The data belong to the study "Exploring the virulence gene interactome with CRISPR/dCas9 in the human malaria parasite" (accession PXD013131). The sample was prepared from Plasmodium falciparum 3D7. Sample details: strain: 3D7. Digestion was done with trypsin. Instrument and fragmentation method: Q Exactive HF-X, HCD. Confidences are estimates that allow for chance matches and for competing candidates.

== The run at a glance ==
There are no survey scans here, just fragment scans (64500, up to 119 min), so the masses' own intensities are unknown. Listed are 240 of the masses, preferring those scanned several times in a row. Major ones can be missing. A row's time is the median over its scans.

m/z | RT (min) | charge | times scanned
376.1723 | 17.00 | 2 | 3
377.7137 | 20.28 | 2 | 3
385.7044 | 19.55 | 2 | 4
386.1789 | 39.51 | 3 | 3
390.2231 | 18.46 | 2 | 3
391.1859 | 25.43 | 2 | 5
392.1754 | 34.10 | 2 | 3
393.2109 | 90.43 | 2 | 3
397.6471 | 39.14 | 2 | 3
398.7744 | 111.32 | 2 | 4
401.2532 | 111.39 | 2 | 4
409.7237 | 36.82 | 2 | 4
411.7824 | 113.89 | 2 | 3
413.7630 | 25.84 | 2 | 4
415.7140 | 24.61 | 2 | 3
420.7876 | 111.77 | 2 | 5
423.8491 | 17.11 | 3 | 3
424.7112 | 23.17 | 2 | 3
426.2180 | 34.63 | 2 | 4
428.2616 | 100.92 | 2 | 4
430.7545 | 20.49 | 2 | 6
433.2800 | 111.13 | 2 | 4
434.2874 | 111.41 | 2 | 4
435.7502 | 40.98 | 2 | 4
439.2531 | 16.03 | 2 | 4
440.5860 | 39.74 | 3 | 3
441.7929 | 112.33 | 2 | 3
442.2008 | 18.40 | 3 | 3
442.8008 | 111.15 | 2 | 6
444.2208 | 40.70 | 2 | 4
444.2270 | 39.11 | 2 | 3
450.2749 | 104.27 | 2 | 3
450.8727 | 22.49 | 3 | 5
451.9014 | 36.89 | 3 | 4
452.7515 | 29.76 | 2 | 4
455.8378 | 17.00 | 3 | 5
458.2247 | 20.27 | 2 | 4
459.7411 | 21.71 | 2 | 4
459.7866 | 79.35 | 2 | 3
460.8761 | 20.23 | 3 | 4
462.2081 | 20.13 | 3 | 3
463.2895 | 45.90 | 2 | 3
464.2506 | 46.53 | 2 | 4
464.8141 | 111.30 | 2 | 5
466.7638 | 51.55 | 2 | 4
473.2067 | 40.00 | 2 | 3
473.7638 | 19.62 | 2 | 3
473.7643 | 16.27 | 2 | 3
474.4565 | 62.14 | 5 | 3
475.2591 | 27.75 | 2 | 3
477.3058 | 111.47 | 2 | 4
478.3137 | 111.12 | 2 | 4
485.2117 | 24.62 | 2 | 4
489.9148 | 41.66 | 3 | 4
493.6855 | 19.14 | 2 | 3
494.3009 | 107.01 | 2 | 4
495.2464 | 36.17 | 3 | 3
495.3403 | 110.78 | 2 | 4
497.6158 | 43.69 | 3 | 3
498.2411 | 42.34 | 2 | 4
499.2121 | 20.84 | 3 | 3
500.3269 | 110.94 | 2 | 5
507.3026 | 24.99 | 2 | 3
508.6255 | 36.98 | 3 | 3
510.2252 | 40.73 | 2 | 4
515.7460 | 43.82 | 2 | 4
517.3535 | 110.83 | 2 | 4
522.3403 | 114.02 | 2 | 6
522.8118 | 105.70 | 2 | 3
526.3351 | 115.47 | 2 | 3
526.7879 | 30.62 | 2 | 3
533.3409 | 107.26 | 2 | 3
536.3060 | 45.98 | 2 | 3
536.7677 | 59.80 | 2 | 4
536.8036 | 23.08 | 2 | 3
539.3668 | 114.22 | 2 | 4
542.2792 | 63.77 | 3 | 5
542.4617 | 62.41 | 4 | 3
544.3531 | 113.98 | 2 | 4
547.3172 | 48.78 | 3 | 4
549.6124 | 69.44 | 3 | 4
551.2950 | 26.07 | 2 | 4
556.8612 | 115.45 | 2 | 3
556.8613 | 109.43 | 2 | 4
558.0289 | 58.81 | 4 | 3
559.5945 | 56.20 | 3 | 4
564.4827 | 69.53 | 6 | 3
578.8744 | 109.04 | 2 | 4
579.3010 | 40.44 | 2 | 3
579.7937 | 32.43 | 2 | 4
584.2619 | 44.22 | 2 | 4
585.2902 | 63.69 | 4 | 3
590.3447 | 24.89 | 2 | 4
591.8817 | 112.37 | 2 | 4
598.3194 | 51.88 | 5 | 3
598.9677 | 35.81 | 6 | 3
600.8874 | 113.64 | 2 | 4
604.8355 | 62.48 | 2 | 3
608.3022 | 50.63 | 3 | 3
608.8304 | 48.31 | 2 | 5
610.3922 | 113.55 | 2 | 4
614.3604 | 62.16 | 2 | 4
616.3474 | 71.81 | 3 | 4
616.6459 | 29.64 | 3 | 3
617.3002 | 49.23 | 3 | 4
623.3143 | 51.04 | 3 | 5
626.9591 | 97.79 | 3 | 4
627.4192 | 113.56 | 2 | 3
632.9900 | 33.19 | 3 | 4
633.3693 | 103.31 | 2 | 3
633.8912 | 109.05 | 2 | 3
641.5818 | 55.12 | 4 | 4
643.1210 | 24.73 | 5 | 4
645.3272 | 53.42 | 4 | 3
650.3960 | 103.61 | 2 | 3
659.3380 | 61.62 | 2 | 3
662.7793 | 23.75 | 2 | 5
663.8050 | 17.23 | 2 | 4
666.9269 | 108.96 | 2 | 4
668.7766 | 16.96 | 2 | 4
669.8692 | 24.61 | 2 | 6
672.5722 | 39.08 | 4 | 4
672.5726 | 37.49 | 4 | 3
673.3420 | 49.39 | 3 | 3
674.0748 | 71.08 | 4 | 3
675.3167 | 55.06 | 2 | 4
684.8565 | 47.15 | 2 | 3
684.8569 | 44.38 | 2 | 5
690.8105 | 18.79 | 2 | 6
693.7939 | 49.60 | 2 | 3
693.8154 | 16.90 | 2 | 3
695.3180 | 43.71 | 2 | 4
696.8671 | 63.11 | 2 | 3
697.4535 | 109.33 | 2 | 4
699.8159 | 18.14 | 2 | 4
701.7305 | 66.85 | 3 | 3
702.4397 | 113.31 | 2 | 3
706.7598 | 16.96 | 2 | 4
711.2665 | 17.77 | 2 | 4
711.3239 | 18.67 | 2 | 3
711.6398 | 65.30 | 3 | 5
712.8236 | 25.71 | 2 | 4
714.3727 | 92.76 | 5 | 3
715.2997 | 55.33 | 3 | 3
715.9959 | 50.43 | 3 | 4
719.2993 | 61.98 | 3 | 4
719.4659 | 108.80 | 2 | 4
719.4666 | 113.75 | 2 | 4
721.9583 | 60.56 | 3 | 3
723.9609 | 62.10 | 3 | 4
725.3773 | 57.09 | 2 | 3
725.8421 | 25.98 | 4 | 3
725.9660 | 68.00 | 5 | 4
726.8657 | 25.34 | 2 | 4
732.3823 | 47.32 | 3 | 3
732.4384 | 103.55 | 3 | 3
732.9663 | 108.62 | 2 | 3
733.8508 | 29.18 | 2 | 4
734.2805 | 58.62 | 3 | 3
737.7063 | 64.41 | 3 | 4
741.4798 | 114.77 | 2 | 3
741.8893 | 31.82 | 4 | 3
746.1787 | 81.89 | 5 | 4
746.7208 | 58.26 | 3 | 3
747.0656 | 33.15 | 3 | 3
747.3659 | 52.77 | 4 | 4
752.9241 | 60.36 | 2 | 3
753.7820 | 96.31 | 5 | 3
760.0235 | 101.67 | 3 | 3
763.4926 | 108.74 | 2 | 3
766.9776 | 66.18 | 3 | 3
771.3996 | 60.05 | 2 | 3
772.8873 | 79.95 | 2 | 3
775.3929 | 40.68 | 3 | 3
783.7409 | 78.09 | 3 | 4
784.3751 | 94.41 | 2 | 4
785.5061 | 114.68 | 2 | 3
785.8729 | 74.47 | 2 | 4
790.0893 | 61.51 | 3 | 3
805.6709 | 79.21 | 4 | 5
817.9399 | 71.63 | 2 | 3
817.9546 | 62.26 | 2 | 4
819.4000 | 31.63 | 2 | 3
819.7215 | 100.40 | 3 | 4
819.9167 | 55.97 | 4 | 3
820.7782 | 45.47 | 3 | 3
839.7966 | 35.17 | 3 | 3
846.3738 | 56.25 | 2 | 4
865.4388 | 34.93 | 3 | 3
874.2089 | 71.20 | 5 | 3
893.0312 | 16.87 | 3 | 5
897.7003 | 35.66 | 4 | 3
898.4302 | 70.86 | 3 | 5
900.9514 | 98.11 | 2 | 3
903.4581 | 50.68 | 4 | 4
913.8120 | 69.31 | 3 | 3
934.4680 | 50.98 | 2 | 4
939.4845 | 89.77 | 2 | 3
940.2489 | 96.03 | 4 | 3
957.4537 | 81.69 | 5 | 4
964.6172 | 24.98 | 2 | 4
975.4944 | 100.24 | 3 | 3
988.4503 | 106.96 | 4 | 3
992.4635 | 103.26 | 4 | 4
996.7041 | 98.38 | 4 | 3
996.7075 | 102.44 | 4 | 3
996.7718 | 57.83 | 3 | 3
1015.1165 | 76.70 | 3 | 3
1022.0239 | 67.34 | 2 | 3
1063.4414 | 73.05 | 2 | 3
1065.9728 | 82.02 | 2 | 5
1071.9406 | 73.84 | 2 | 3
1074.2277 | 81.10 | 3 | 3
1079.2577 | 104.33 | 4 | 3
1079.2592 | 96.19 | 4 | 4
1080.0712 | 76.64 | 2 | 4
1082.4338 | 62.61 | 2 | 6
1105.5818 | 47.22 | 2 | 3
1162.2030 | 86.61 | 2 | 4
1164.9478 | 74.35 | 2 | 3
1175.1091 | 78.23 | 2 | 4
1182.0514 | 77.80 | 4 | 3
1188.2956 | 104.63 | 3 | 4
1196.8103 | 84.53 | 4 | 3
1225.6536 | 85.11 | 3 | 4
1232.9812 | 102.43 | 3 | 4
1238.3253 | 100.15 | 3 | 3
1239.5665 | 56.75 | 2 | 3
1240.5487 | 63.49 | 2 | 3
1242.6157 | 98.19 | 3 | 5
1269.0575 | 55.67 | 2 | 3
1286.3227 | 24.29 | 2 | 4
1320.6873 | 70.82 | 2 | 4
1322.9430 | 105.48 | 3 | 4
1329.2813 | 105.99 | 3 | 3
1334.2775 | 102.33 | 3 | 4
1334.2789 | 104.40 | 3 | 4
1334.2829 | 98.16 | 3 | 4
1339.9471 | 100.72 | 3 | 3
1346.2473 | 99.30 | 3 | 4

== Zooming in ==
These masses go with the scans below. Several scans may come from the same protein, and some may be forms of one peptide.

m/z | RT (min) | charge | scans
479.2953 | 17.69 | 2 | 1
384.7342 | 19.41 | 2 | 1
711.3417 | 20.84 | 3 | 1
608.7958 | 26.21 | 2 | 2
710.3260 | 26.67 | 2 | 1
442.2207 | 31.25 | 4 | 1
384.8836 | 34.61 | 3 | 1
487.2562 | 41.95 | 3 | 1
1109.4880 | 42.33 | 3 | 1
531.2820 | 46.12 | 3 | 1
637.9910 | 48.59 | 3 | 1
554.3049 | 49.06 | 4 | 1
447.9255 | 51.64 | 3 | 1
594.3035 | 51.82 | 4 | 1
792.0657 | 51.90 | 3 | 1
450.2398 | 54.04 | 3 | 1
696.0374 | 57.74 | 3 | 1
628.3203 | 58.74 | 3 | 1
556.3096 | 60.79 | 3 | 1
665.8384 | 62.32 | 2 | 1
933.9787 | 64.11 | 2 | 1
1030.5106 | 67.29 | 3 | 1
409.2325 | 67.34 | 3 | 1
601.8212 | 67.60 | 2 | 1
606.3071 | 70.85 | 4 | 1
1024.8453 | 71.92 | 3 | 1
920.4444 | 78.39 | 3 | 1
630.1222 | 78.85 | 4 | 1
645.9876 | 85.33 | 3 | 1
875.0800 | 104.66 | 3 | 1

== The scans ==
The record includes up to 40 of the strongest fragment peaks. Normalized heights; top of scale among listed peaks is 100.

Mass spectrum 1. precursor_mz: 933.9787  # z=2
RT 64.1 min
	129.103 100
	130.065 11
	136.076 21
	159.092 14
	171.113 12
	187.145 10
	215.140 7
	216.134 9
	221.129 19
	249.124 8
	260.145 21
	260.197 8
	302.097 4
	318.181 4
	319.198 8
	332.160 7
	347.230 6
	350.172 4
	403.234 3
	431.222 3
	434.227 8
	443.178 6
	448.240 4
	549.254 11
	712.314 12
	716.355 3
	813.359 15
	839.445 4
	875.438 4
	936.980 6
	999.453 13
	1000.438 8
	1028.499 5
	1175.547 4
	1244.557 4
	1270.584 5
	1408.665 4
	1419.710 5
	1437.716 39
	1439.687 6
Match: VAMKPSEEGVSEYLSKL 0.90
Explained peaks: 260.197 y2, 347.230 y3, 839.445 y7, 1437.716 y13, 171.113 b2, 1028.499 b10, 1419.710 y13-H2O, 875.438 y16-H2O 2+, 443.178 internal PSEE, 136.076 imm. Y

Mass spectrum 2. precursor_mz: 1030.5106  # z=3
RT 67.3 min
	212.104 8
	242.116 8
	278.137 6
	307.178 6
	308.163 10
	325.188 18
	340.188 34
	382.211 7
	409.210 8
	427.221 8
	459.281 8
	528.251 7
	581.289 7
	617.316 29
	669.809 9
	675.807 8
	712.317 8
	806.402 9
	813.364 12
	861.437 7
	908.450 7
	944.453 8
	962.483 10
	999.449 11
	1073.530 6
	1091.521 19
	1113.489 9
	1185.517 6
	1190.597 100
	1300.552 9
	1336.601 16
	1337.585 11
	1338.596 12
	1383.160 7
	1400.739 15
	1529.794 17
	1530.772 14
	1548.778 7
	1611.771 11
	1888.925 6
Match: NPIGYQTSQLVFEPQNNHIGSLM(+15.99)VGSNK at M+1 0.60
Explained peaks: 908.450 y9, 806.402 y15 2+, 944.453 y17 2+, 212.104 b2, 325.188 b3, 382.211 b4, 307.178 b3-H2O, 308.163 b3-NH3, 528.251 b5-NH3

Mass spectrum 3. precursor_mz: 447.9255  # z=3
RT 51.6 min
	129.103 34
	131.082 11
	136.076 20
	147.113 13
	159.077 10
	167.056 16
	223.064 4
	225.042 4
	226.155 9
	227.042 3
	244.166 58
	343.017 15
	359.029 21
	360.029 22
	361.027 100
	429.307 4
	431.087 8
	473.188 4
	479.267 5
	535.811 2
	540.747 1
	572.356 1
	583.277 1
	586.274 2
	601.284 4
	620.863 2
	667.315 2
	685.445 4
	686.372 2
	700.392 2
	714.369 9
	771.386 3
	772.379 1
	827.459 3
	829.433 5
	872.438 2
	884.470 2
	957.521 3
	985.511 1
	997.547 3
Match: TGLIKEDDLIPK 0.99
Explained peaks: 147.113 y1, 244.166 y2, 700.392 y6, 829.433 y7, 957.521 y8, 479.267 y8 2+, 535.811 y9 2+, 620.863 y11 2+, 159.077 b2, 872.438 b8, 129.103 y1-H2O, 226.155 y2-H2O, 131.082 a2, 473.188 internal EDDL

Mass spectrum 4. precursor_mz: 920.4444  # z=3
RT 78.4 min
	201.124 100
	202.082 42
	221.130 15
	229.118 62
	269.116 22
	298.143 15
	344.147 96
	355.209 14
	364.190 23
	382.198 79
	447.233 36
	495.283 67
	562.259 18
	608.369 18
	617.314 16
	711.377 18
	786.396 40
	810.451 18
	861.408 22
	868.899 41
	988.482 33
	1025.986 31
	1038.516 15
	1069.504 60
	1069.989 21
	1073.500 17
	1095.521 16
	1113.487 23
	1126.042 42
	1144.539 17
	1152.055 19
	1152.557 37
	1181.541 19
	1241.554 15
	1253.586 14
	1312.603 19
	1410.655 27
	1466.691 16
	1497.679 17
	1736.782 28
Match: DLDINNVNYEEEMEKIVVQEAHK 0.90
Explained peaks: 355.209 y3, 711.377 y6, 810.451 y7, 988.482 y16 2+, 1152.055 y19 2+, 229.118 b2, 344.147 b3, 298.143 y5-NH3 2+, 201.124 a2, 1152.557 y19 2+ 13C

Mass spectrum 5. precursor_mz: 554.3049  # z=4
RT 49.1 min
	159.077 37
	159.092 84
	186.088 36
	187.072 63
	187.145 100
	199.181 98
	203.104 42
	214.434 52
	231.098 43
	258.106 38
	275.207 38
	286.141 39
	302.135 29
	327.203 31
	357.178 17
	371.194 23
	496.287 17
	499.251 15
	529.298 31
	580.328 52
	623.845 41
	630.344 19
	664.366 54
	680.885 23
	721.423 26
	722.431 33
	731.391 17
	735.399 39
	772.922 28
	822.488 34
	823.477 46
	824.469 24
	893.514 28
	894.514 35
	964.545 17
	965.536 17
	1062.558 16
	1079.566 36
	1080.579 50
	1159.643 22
Match: LIGEAWGQLSPAQKAPYEKK 0.90
Explained peaks: 275.207 y2, 664.366 y5, 735.399 y6, 496.287 y8 2+, 1159.643 y10, 580.328 y10 2+, 623.845 y11 2+, 772.922 y14 2+, 731.391 b14-H2O 2+, 199.181 a2, 258.106 internal GEA, 371.194 internal IGEA, 159.092 imm. W
Likely interfering peptide: TLKGETTTEAVDAATAEKVFK/4 at m/z 553.29, with 529.298 b5, 630.344 b6, 721.423 y6, 893.514 y8, 964.545 y9, 1079.566 y10

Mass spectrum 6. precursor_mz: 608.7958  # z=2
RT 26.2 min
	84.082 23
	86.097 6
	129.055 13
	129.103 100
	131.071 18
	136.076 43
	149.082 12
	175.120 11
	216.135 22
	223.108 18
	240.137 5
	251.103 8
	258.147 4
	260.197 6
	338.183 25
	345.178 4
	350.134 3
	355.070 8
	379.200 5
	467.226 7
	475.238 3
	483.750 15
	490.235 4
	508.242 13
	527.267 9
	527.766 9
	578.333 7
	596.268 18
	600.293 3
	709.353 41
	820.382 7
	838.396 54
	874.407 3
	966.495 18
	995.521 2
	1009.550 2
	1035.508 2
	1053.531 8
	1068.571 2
Match: YSKEIEEYR 0.99
Explained peaks: 175.120 y1, 338.183 y2, 467.226 y3, 596.268 y4, 709.353 y5, 838.396 y6, 966.495 y7, 483.750 y7 2+, 1053.531 y8, 527.267 y8 2+, 251.103 b2, 379.200 b3, 508.242 b4, 820.382 y6-H2O, 475.238 y7-NH3 2+, 1035.508 y8-H2O, 490.235 b4-H2O, 223.108 a2, 216.135 internal SK, 240.137 internal KE-H2O, 258.147 internal KE, 345.178 internal SKE, 84.082 imm. K-NH3, 86.097 imm. L/I, 136.076 imm. Y, 527.766 y8 2+ 13C

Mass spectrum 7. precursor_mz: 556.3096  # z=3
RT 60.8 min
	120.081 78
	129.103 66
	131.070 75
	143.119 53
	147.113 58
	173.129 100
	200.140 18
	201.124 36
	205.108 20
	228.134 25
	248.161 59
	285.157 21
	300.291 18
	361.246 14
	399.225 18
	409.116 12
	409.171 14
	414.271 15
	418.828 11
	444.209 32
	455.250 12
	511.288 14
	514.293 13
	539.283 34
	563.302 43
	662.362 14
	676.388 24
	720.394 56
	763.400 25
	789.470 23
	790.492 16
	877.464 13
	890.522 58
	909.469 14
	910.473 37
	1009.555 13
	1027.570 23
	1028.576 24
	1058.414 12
Match: GGIGNIQHTLISDITK 0.99
Explained peaks: 147.113 y1, 248.161 y2, 361.246 y3, 563.302 y5, 676.388 y6, 789.470 y7, 890.522 y8, 1027.570 y9, 514.293 y9 2+, 720.394 y13 2+, 228.134 b3, 285.157 b4, 129.103 y1-H2O, 1009.555 y9-H2O, 200.140 a3, 1028.576 y9 13C

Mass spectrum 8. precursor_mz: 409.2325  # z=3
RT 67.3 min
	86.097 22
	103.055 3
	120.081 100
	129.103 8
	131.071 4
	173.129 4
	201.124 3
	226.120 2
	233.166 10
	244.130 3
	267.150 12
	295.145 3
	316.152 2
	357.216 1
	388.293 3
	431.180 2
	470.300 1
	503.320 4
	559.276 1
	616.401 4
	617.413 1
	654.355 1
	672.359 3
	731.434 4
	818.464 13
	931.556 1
Match: FFLSDLDKLK 0.99
Explained peaks: 388.293 y3, 503.320 y4, 616.401 y5, 731.434 y6, 818.464 y7, 931.556 y8, 295.145 b2, 129.103 y1-H2O, 357.216 y6-H2O 2+, 267.150 a2, 173.129 internal LS-CO, 201.124 internal LS, 244.130 internal DK, 316.152 internal LSD, 431.180 internal SDLD, 470.300 internal LDKL, 86.097 imm. L/I, 120.081 imm. F

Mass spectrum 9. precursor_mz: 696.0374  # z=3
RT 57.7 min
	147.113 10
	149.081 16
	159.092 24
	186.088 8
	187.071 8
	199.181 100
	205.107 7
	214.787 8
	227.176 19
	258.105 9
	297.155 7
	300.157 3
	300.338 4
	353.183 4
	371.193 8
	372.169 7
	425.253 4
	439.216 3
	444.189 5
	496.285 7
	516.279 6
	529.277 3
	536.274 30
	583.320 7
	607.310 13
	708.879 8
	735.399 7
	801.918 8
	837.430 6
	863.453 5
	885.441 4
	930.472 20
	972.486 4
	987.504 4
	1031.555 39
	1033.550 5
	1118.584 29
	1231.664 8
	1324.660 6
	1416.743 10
Compared with scan 5, the neutral mass is about 128.10 Da lighter. Shifted by that mass, divided by the ion's charge: scan 5's y5 to 536.274 (y4 here), y6 to 607.310 (y5 here), y10 to 1031.555 (y9 here), y10 2+ to 516.279 (y9 2+ here), y14 2+ to 708.879 (y13 2+ here).
Match: LIGEAWGQLSPAQKAPYEK 0.99
Explained peaks: 147.113 y1, 439.216 y3, 536.274 y4, 607.310 y5, 735.399 y6, 863.453 y7, 1031.555 y9, 516.279 y9 2+, 1118.584 y10, 1231.664 y11, 1416.743 y13, 708.879 y13 2+, 801.918 y14 2+, 837.430 y15 2+, 930.472 y17 2+, 227.176 b2, 199.181 a2, 186.088 internal GQ, 187.071 internal GE, 297.155 internal PAQ, 300.157 internal IGE, 371.193 internal IGEA, 372.169 internal WGQ, 425.253 internal PAQK, 444.189 internal GEAW, 496.285 internal PAQKA, 159.092 imm. W

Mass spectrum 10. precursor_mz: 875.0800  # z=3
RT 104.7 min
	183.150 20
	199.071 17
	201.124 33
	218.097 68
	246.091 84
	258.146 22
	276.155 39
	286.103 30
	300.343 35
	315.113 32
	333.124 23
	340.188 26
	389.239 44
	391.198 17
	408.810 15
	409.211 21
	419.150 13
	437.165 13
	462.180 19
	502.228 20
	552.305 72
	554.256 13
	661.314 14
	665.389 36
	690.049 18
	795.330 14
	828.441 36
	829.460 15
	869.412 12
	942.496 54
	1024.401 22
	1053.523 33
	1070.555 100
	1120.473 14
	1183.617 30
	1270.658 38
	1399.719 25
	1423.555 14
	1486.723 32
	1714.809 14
Match: NMSFSDINDLSESIQNYLYLEK 0.99
Explained peaks: 276.155 y2, 389.239 y3, 552.305 y4, 665.389 y5, 828.441 y6, 942.496 y7, 1070.555 y8, 1183.617 y9, 1270.658 y10, 1399.719 y11, 1486.723 y12, 246.091 b2, 333.124 b3, 795.330 b7, 1024.401 b9, 258.146 y2-H2O, 1053.523 y8-NH3, 315.113 b3-H2O, 462.180 b4-H2O, 1120.473 b10-NH3, 1423.555 b13-NH3, 218.097 a2, 869.412 parent-NH3 3+, 201.124 internal LS, 391.198 internal NYL, 437.165 internal SFSD

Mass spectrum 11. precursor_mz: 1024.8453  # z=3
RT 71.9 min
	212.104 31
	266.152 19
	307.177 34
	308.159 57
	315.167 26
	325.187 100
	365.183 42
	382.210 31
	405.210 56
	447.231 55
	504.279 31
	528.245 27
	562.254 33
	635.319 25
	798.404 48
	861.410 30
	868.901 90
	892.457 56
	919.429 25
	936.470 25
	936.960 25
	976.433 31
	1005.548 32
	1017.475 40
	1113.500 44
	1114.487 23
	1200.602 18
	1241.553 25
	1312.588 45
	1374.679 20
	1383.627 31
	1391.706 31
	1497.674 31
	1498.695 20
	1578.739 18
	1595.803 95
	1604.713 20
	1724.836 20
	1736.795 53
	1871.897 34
Match: NPIGYQTSQLVFEPQNNHIGSLMVGSNK 0.90
Explained peaks: 405.210 y4, 504.279 y5, 635.319 y6, 892.457 y9, 1005.548 y10, 1595.803 y15, 798.404 y15 2+, 1724.836 y16, 1871.897 y17, 936.470 y17 2+, 1200.602 y22 2+, 1374.679 y25 2+, 212.104 b2, 325.187 b3, 382.210 b4, 861.410 b8, 307.177 b3-H2O, 308.159 b3-NH3, 365.183 b4-NH3, 528.245 b5-NH3

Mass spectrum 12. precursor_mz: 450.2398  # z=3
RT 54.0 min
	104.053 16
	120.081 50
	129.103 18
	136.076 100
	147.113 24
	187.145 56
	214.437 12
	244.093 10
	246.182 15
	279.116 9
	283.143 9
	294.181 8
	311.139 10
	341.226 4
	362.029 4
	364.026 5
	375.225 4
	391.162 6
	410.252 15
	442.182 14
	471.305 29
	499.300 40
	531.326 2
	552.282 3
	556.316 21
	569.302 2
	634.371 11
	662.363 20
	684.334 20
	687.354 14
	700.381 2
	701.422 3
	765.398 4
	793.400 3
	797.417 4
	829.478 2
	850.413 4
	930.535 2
Match: RALSAYMFYVK 0.99
Explained peaks: 147.113 y1, 246.182 y2, 556.316 y4, 687.354 y5, 850.413 y6, 341.226 b3, 499.300 b5, 662.363 b6, 793.400 b7, 129.103 y1-H2O, 410.252 b4-H2O, 471.305 a5, 634.371 a6, 279.116 internal MF, 283.143 internal FY-CO, 311.139 internal FY, 442.182 internal YMF, 104.053 imm. M, 120.081 imm. F, 136.076 imm. Y

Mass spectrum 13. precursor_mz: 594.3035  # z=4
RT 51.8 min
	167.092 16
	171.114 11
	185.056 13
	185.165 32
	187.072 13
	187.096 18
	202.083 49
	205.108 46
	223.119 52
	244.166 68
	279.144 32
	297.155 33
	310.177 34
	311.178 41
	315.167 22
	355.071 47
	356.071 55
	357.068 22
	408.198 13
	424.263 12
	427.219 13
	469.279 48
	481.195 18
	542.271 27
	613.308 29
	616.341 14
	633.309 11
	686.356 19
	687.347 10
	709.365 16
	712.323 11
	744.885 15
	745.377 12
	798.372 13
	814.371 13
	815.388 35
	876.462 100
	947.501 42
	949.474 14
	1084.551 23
Match: SNLKENEAAGYIHAPYFPQPK 0.99
Explained peaks: 244.166 y2, 469.279 y4, 616.341 y5, 876.462 y7, 947.501 y8, 1084.551 y9, 709.365 y12 2+, 744.885 y13 2+, 687.347 y18 3+, 202.083 b2, 315.167 b3, 686.356 b6, 815.388 b7, 408.198 b7 2+, 185.056 b2-NH3, 297.155 b3-H2O, 798.372 b7-NH3, 633.309 internal PYFPQ

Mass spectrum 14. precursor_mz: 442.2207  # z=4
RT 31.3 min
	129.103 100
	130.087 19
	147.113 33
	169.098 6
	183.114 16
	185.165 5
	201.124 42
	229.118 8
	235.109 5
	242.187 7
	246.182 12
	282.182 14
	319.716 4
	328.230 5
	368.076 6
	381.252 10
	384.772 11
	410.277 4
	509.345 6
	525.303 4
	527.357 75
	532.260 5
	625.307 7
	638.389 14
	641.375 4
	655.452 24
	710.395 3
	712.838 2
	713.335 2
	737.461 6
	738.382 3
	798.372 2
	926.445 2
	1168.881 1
Match: EVLDFVHQDHENRK 0.90
Explained peaks: 147.113 y1, 926.445 y7, 532.260 y8 2+, 712.838 y11 2+, 229.118 b2, 129.103 y1-H2O, 130.087 y1-NH3, 201.124 a2, 713.335 y11 2+ 13C
Likely interfering peptide: DLKPAIVK/2 at m/z 442.28, with 246.182 y2, 525.303 b5, 527.357 y5, 638.389 b6, 655.452 y6, 737.461 b7

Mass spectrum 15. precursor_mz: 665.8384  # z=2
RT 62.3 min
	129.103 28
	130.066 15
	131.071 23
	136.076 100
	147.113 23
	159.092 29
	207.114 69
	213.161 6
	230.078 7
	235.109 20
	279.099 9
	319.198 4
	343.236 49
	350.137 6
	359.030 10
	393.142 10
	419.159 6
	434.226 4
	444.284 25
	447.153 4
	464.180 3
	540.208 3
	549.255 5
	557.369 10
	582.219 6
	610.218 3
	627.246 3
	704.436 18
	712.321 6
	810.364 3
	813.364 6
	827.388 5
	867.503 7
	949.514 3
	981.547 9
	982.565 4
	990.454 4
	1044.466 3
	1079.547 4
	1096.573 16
Match: AYDNYFITPVK 0.99
Explained peaks: 147.113 y1, 343.236 y3, 444.284 y4, 557.369 y5, 704.436 y6, 867.503 y7, 981.547 y8, 1096.573 y9, 235.109 b2, 350.137 b3, 464.180 b4, 627.246 b5, 129.103 y1-H2O, 1079.547 y9-NH3, 447.153 b4-NH3, 610.218 b5-NH3, 207.114 a2, 230.078 internal DN, 279.099 internal YD, 393.142 internal YDN, 540.208 internal DNYF, 136.076 imm. Y

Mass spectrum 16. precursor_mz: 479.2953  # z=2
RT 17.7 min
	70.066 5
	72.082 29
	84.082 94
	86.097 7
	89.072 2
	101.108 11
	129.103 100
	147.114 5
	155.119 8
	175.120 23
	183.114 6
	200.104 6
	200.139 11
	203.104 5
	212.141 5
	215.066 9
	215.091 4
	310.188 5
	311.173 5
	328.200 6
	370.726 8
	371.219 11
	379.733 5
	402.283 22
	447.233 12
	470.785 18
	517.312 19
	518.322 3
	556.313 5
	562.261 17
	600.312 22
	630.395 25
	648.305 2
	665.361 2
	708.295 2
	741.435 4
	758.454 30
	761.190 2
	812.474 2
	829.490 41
Match: KAQLDKVR 0.99
Explained peaks: 175.120 y1, 402.283 y3, 517.312 y4, 630.395 y5, 758.454 y6, 379.733 y6 2+, 829.490 y7, 200.139 b2, 328.200 b3, 556.313 b5, 741.435 y6-NH3, 370.726 y6-H2O 2+, 371.219 y6-NH3 2+, 812.474 y7-NH3, 183.114 b2-NH3, 310.188 b3-H2O, 311.173 b3-NH3, 212.141 b4-H2O 2+, 101.108 a1, 470.785 parent-NH3 2+, 200.104 internal AQ, 72.082 imm. V, 84.082 imm. K-NH3, 86.097 imm. L/I

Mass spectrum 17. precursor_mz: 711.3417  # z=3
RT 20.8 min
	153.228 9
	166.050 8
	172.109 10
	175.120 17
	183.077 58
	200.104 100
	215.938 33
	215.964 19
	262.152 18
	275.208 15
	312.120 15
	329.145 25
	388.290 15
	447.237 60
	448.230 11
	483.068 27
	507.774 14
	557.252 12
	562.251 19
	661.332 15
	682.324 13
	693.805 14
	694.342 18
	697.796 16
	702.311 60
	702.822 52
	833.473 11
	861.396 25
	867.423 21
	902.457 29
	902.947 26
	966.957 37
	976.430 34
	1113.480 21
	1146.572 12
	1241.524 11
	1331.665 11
Match: AQEASQGEGKDEAENAELKK 0.90
Explained peaks: 275.208 y2, 388.290 y3, 1146.572 y10, 1331.665 y12, 902.457 y17 2+, 966.957 y18 2+, 200.104 b2, 329.145 b3, 183.077 b2-NH3, 312.120 b3-NH3, 172.109 a2

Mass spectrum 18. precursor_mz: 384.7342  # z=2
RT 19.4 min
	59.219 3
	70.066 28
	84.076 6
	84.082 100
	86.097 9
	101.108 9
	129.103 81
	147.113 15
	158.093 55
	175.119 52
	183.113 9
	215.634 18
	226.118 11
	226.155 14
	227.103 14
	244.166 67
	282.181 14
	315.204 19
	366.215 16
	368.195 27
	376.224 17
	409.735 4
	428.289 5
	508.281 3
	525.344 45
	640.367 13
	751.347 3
Match: KDPLAPK 0.99
Explained peaks: 147.113 y1, 244.166 y2, 315.204 y3, 428.289 y4, 525.344 y5, 640.367 y6, 129.103 y1-H2O, 226.155 y2-H2O, 226.118 b2-H2O, 227.103 b2-NH3, 508.281 b5-NH3, 101.108 a1, 376.224 parent-NH3 2+, 282.181 internal PLA, 70.066 imm. P, 84.082 imm. K-NH3, 86.097 imm. L/I

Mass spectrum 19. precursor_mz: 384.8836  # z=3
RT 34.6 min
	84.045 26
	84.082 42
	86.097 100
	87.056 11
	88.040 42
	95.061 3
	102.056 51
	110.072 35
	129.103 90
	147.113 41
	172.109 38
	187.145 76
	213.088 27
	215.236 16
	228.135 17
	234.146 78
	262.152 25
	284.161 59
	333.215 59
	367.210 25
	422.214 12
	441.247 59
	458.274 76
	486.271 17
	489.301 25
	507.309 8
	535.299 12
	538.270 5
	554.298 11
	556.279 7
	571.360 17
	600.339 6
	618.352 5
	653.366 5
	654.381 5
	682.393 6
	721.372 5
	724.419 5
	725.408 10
Match: NLHGLEGVVSK 0.99
Explained peaks: 147.113 y1, 234.146 y2, 333.215 y3, 489.301 y5, 618.352 y6, 228.135 b2, 422.214 b4, 535.299 b5, 721.372 b7, 129.103 y1-H2O, 600.339 y6-H2O, 87.056 a1, 507.309 a5, 84.045 imm. E-H2O, 84.082 imm. K-NH3, 86.097 imm. L/I, 102.056 imm. E, 110.072 imm. H

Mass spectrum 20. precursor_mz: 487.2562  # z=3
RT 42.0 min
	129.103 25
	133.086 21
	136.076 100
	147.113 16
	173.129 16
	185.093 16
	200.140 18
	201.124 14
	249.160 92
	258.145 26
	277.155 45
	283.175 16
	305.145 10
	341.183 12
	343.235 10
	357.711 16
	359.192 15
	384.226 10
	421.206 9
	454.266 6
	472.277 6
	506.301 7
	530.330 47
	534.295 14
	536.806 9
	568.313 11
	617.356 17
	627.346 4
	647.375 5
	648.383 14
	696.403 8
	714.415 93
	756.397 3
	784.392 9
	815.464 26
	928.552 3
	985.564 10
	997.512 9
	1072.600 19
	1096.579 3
Match: LSYVNVSEHLNGK 0.99
Explained peaks: 147.113 y1, 568.313 y5, 784.392 y7, 997.512 y9, 1096.579 y10, 201.124 b2, 129.103 y1-H2O, 173.129 a2, 136.076 imm. Y

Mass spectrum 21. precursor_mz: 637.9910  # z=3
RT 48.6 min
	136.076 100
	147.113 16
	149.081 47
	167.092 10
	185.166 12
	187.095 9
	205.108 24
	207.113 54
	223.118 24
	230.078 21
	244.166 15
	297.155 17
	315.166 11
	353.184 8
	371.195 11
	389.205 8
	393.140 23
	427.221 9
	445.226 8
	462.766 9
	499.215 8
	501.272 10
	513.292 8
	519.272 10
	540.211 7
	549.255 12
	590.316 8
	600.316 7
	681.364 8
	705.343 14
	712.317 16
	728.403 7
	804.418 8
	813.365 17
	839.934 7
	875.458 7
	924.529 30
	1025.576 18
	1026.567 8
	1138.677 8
Relative to scan 15, the neutral mass is about 581.29 Da heavier. Shared peaks include that scan's y1. Moved by the same mass: scan 15's y3 to 924.529 (y8 here), y4 to 1025.576 (y9 here).
Match: AYDNYFITPVKNNQPK 0.90
Explained peaks: 147.113 y1, 244.166 y2, 600.316 y5, 728.403 y6, 924.529 y8, 462.766 y8 2+, 1025.576 y9, 513.292 y9 2+, 705.343 b12-NH3 2+, 207.113 a2, 230.078 internal DN, 393.140 internal YDN, 540.211 internal DNYF, 136.076 imm. Y

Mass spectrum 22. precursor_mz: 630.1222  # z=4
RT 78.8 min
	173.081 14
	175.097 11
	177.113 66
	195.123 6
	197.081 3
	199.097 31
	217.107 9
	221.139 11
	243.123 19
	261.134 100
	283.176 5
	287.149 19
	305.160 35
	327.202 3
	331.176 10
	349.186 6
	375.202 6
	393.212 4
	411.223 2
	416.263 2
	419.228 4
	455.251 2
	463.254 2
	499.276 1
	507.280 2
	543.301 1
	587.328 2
Match: AFVLIDKQGVVQHLLVNNLAIGR 0.60
Explained peaks: 416.263 y4

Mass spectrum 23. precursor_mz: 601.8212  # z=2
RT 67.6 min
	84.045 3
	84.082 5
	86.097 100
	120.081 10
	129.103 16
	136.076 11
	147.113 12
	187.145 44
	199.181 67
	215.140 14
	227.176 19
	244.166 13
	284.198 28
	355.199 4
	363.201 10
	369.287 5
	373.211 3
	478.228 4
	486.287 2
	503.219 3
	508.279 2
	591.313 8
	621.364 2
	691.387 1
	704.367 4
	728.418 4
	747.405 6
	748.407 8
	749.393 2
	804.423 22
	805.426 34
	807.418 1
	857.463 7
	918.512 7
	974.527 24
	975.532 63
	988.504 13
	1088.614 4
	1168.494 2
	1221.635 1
Match: TLMEELIEPK 0.99
Explained peaks: 147.113 y1, 244.166 y2, 373.211 y3, 728.418 y6, 857.463 y7, 988.504 y8, 215.140 b2, 129.103 y1-H2O, 355.199 y3-H2O, 187.145 a2, 503.219 internal LMEE, 84.045 imm. E-H2O, 84.082 imm. K-NH3, 86.097 imm. L/I

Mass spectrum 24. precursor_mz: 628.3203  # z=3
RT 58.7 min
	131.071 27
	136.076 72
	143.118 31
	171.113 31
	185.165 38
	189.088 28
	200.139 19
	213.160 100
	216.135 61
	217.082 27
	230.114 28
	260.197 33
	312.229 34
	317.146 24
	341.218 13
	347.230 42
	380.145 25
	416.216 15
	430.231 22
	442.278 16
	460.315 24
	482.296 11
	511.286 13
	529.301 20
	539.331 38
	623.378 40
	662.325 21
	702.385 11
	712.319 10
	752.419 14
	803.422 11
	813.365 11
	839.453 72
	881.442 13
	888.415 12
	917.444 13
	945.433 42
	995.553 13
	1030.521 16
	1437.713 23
Compared with scan 1, this peptide measures about 16.00 Da heavier. Recurring here: that scan's b2, y2, y3, y7 and y13.
Match: VAM(+15.99)KPSEEGVSEYLSKL 0.99
Explained peaks: 260.197 y2, 347.230 y3, 460.315 y4, 623.378 y5, 752.419 y6, 839.453 y7, 1437.713 y13, 171.113 b2, 888.415 b8, 945.433 b9, 712.319 b13 2+, 662.325 y12-NH3 2+, 881.442 b9-CH4SO, 143.118 a2, 917.444 a9, 189.088 internal SE-CO, 216.135 internal SK, 217.082 internal SE, 380.145 internal SEY, 136.076 imm. Y

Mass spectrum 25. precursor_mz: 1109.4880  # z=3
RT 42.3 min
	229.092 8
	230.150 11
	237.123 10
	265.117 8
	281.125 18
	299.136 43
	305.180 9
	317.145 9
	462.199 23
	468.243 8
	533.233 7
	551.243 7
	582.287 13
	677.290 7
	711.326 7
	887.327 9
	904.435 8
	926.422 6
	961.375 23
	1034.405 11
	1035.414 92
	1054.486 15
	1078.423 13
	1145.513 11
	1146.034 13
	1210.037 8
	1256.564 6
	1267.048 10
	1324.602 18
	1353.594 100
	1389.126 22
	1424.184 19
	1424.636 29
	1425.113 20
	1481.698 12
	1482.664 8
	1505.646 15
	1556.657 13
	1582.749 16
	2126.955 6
Match: NTTYAENNEYTSENITKPSDQNTENYGTK 0.99
Explained peaks: 305.180 y3, 468.243 y4, 582.287 y5, 711.326 y6, 926.422 y8, 1054.486 y9, 1256.564 y11, 1353.594 y12, 677.290 y12 2+, 1481.698 y13, 1582.749 y14, 2126.955 y19, 1145.513 y20 2+, 1210.037 y21 2+, 1267.048 y22 2+, 1505.646 y26 2+, 317.145 b3, 551.243 b5, 230.150 y2-H2O, 299.136 b3-H2O, 462.199 b4-H2O, 533.233 b5-H2O, 229.092 internal NN, 237.123 internal TY-CO, 265.117 internal TY

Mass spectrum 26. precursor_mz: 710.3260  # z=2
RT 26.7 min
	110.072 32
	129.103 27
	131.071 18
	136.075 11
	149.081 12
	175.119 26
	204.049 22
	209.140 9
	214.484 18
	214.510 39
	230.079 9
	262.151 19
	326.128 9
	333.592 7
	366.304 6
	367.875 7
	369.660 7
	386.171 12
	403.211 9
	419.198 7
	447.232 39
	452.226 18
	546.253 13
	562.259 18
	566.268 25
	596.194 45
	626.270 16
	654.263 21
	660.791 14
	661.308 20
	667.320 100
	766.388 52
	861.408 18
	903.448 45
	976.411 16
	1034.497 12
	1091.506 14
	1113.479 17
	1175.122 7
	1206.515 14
Match: VNDGMHVTYNNR 0.99
Explained peaks: 175.119 y1, 403.211 y3, 566.268 y4, 667.320 y5, 766.388 y6, 903.448 y7, 452.226 y7 2+, 1034.497 y8, 1091.506 y9, 546.253 y9 2+, 1206.515 y10, 660.791 y11 2+, 386.171 b4, 654.263 b6, 1113.479 b10-H2O, 626.270 a6, 230.079 internal ND, 326.128 internal GMH, 110.072 imm. H, 136.075 imm. Y

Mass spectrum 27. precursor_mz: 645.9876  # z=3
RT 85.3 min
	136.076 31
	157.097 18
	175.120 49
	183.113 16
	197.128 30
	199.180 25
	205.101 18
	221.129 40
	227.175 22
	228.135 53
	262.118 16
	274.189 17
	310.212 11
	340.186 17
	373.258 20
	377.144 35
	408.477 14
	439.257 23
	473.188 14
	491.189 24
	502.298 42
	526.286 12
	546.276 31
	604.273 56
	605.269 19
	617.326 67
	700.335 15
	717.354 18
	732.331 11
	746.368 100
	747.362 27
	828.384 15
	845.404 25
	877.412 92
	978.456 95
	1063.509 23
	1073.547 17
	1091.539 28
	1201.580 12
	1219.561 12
Match: INFNDIQLTMEDEVVR 0.99
Explained peaks: 175.120 y1, 274.189 y2, 373.258 y3, 502.298 y4, 617.326 y5, 746.368 y6, 877.412 y7, 978.456 y8, 1091.539 y9, 546.276 y9 2+, 228.135 b2, 604.273 b5, 717.354 b6, 845.404 b7, 1073.547 y9-H2O, 1201.580 y10-H2O, 700.335 b6-NH3, 828.384 b7-NH3, 262.118 internal NF, 377.144 internal FND, 473.188 internal EDEV, 491.189 internal NFND

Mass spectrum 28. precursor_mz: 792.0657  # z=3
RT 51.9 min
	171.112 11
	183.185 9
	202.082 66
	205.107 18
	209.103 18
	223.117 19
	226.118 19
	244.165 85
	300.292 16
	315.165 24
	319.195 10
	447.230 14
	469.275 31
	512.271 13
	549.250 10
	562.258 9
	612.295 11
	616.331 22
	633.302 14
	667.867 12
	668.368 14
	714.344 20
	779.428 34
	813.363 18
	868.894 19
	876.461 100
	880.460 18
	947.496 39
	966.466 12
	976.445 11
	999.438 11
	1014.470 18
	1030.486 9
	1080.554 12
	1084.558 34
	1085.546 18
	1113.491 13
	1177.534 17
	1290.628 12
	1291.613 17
The same neutral mass as scan 13, in a different charge state and at about the same time. Shared peaks include that scan's b2, b3, y2, y4, y7, y8 and y9.
Match: SNLKENEAAGYIHAPYFPQPK 0.99
Explained peaks: 244.165 y2, 469.275 y4, 876.461 y7, 947.496 y8, 1084.558 y9, 966.466 y17 2+, 202.082 b2, 315.165 b3, 1014.470 b10, 1177.534 b11, 1290.628 b12, 714.344 b13 2+, 209.103 internal HA, 226.118 internal PQ, 633.302 internal PYFPQ

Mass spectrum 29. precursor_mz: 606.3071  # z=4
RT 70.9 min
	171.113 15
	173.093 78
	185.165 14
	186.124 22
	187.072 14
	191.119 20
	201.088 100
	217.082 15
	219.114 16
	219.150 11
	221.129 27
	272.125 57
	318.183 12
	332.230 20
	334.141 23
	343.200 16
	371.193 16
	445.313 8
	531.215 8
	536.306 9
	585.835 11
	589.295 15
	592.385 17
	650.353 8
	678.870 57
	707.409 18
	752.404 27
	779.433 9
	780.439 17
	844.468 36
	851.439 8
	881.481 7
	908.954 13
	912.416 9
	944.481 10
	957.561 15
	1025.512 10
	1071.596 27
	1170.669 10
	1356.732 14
Match: AEAVFADNTFGEVNLHDFIGKK 0.99
Explained peaks: 332.230 y3, 445.313 y4, 592.385 y5, 707.409 y6, 844.468 y7, 957.561 y8, 1071.596 y9, 536.306 y9 2+, 1170.669 y10, 585.835 y10 2+, 650.353 y11 2+, 1356.732 y12, 678.870 y12 2+, 752.404 y13 2+, 201.088 b2, 272.125 b3, 371.193 b4, 589.295 b6, 851.439 y15-NH3 2+, 908.954 y16-NH3 2+, 944.481 y17-NH3 2+, 173.093 a2, 343.200 a4, 171.113 internal AV, 186.124 internal GK, 187.072 internal AD, 191.119 internal FA-CO, 219.114 internal FA, 318.183 internal AVF, 334.141 internal FAD

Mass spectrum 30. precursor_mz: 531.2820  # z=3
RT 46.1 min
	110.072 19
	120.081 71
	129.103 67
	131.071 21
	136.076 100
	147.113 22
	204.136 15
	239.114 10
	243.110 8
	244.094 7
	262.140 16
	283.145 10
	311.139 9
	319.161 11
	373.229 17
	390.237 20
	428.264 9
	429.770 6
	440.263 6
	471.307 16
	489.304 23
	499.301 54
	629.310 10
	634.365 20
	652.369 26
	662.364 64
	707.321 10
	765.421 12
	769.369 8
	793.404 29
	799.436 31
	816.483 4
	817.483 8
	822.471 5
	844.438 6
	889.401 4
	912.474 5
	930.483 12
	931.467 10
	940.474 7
Against scan 12, the neutral mass is about 243.13 Da heavier. The peaks in common include scan 12's b5, b6, b7 and y1. Moved by the same mass: that scan's y2 to 489.304 (y4 here), y4 to 799.436 (y6 here), y5 to 930.483 (y7 here).
Match: RALSAYMFYVKDK 0.99
Explained peaks: 147.113 y1, 262.140 y2, 390.237 y3, 489.304 y4, 652.369 y5, 799.436 y6, 930.483 y7, 428.264 b4, 499.301 b5, 662.364 b6, 793.404 b7, 940.474 b8, 129.103 y1-H2O, 912.474 y7-H2O, 471.307 a5, 634.365 a6, 283.145 internal FY-CO, 311.139 internal FY, 120.081 imm. F, 136.076 imm. Y

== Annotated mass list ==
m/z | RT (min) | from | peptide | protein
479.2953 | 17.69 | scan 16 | KAQLDKVR | High mobility group protein B2 (Q8IB14)
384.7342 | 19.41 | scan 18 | KDPLAPK | High mobility group protein B2 (Q8IB14)
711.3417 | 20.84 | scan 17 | AQEASQGEGKDEAENAELKK | Rhoptry neck protein 3 (Q8I4R5)
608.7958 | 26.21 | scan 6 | YSKEIEEYR | High mobility group protein B2 (Q8IB14)
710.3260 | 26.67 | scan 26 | VNDGMHVTYNNR | Rhoptry neck protein 3 (Q8I4R5)
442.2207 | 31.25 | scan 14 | EVLDFVHQDHENRK | Translocation protein SEC63, putative (Q8IEC8)
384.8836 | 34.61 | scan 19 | NLHGLEGVVSK | Rhoptry neck protein 3 (Q8I4R5)
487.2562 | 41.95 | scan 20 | LSYVNVSEHLNGK | Rhoptry neck protein 3 (Q8I4R5)
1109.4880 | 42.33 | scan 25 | NTTYAENNEYTSENITKPSDQNTENYGTK | Rhoptry neck protein 3 (Q8I4R5)
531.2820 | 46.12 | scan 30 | RALSAYMFYVKDK | High mobility group protein B2 (Q8IB14)
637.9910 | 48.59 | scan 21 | AYDNYFITPVKNNQPK | Rhoptry neck protein 3 (Q8I4R5)
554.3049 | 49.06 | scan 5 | LIGEAWGQLSPAQKAPYEKK | High mobility group protein B2 (Q8IB14)
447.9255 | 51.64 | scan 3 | TGLIKEDDLIPK | Rhoptry neck protein 3 (Q8I4R5)
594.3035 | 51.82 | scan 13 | SNLKENEAAGYIHAPYFPQPK | Translocation protein SEC63, putative (Q8IEC8)
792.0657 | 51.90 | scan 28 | SNLKENEAAGYIHAPYFPQPK | Translocation protein SEC63, putative (Q8IEC8)
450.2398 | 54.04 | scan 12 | RALSAYMFYVK | High mobility group protein B2 (Q8IB14)
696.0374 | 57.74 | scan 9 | LIGEAWGQLSPAQKAPYEK | High mobility group protein B2 (Q8IB14)
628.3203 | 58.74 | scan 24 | VAM(+15.99)KPSEEGVSEYLSKL | tpx1
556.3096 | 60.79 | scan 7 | GGIGNIQHTLISDITK | tpx1
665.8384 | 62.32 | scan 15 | AYDNYFITPVK | Rhoptry neck protein 3 (Q8I4R5)
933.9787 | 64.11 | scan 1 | VAMKPSEEGVSEYLSKL | tpx1
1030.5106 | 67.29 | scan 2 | NPIGYQTSQLVFEPQNNHIGSLM(+15.99)VGSNK at M+1 (uncertain) | Rhoptry neck protein 3 (Q8I4R5), if the peptide is right
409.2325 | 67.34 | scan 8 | FFLSDLDKLK | Rhoptry neck protein 3 (Q8I4R5)
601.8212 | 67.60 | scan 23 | TLMEELIEPK | Translocation protein SEC63, putative (Q8IEC8)
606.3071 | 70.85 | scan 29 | AEAVFADNTFGEVNLHDFIGKK | tpx1
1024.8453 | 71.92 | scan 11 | NPIGYQTSQLVFEPQNNHIGSLMVGSNK | Rhoptry neck protein 3 (Q8I4R5)
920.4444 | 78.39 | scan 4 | DLDINNVNYEEEMEKIVVQEAHK | Rhoptry neck protein 3 (Q8I4R5)
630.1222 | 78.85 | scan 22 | AFVLIDKQGVVQHLLVNNLAIGR (uncertain) | tpx1, if the peptide is right
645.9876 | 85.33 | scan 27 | INFNDIQLTMEDEVVR | Rhoptry neck protein 3 (Q8I4R5)
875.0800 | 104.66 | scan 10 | NMSFSDINDLSESIQNYLYLEK | Rhoptry neck protein 3 (Q8I4R5)

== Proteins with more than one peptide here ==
- Scans 1, 7, 24 and 29: 3 peptides of 2-Cys peroxiredoxin (tpx1, Q9N699). These scans cover residues 14-35, 93-108 and 179-195 of its 195 residues. Scan 22 may belong here too.
- Scans 3, 4, 8, 10, 11, 15, 17, 19, 20, 21, 25, 26 and 27: 13 peptides of Rhoptry neck protein 3 (PF3D7_1252100, Q8I4R5). These scans cover residues 349-361, 666-688, 747-774, 978-997, 1003-1018, 1076-1086, 1462-1471, 1536-1557, 1577-1588, 1648-1659, 1751-1779 and 2113-2128 of its 2215 residues. Scan 2 may belong here too.
- Scans 5, 6, 9, 12, 16, 18 and 30: 7 peptides of High mobility group protein B2 (PF3D7_0817900, Q8IB14). These scans cover residues 19-38 and 59-94 of its 99 residues.
- Scans 13, 14, 23 and 28: 3 peptides of Translocation protein SEC63, putative (PF3D7_1318800, Q8IEC8). These scans cover residues 298-307, 413-426 and 478-498 of its 651 residues.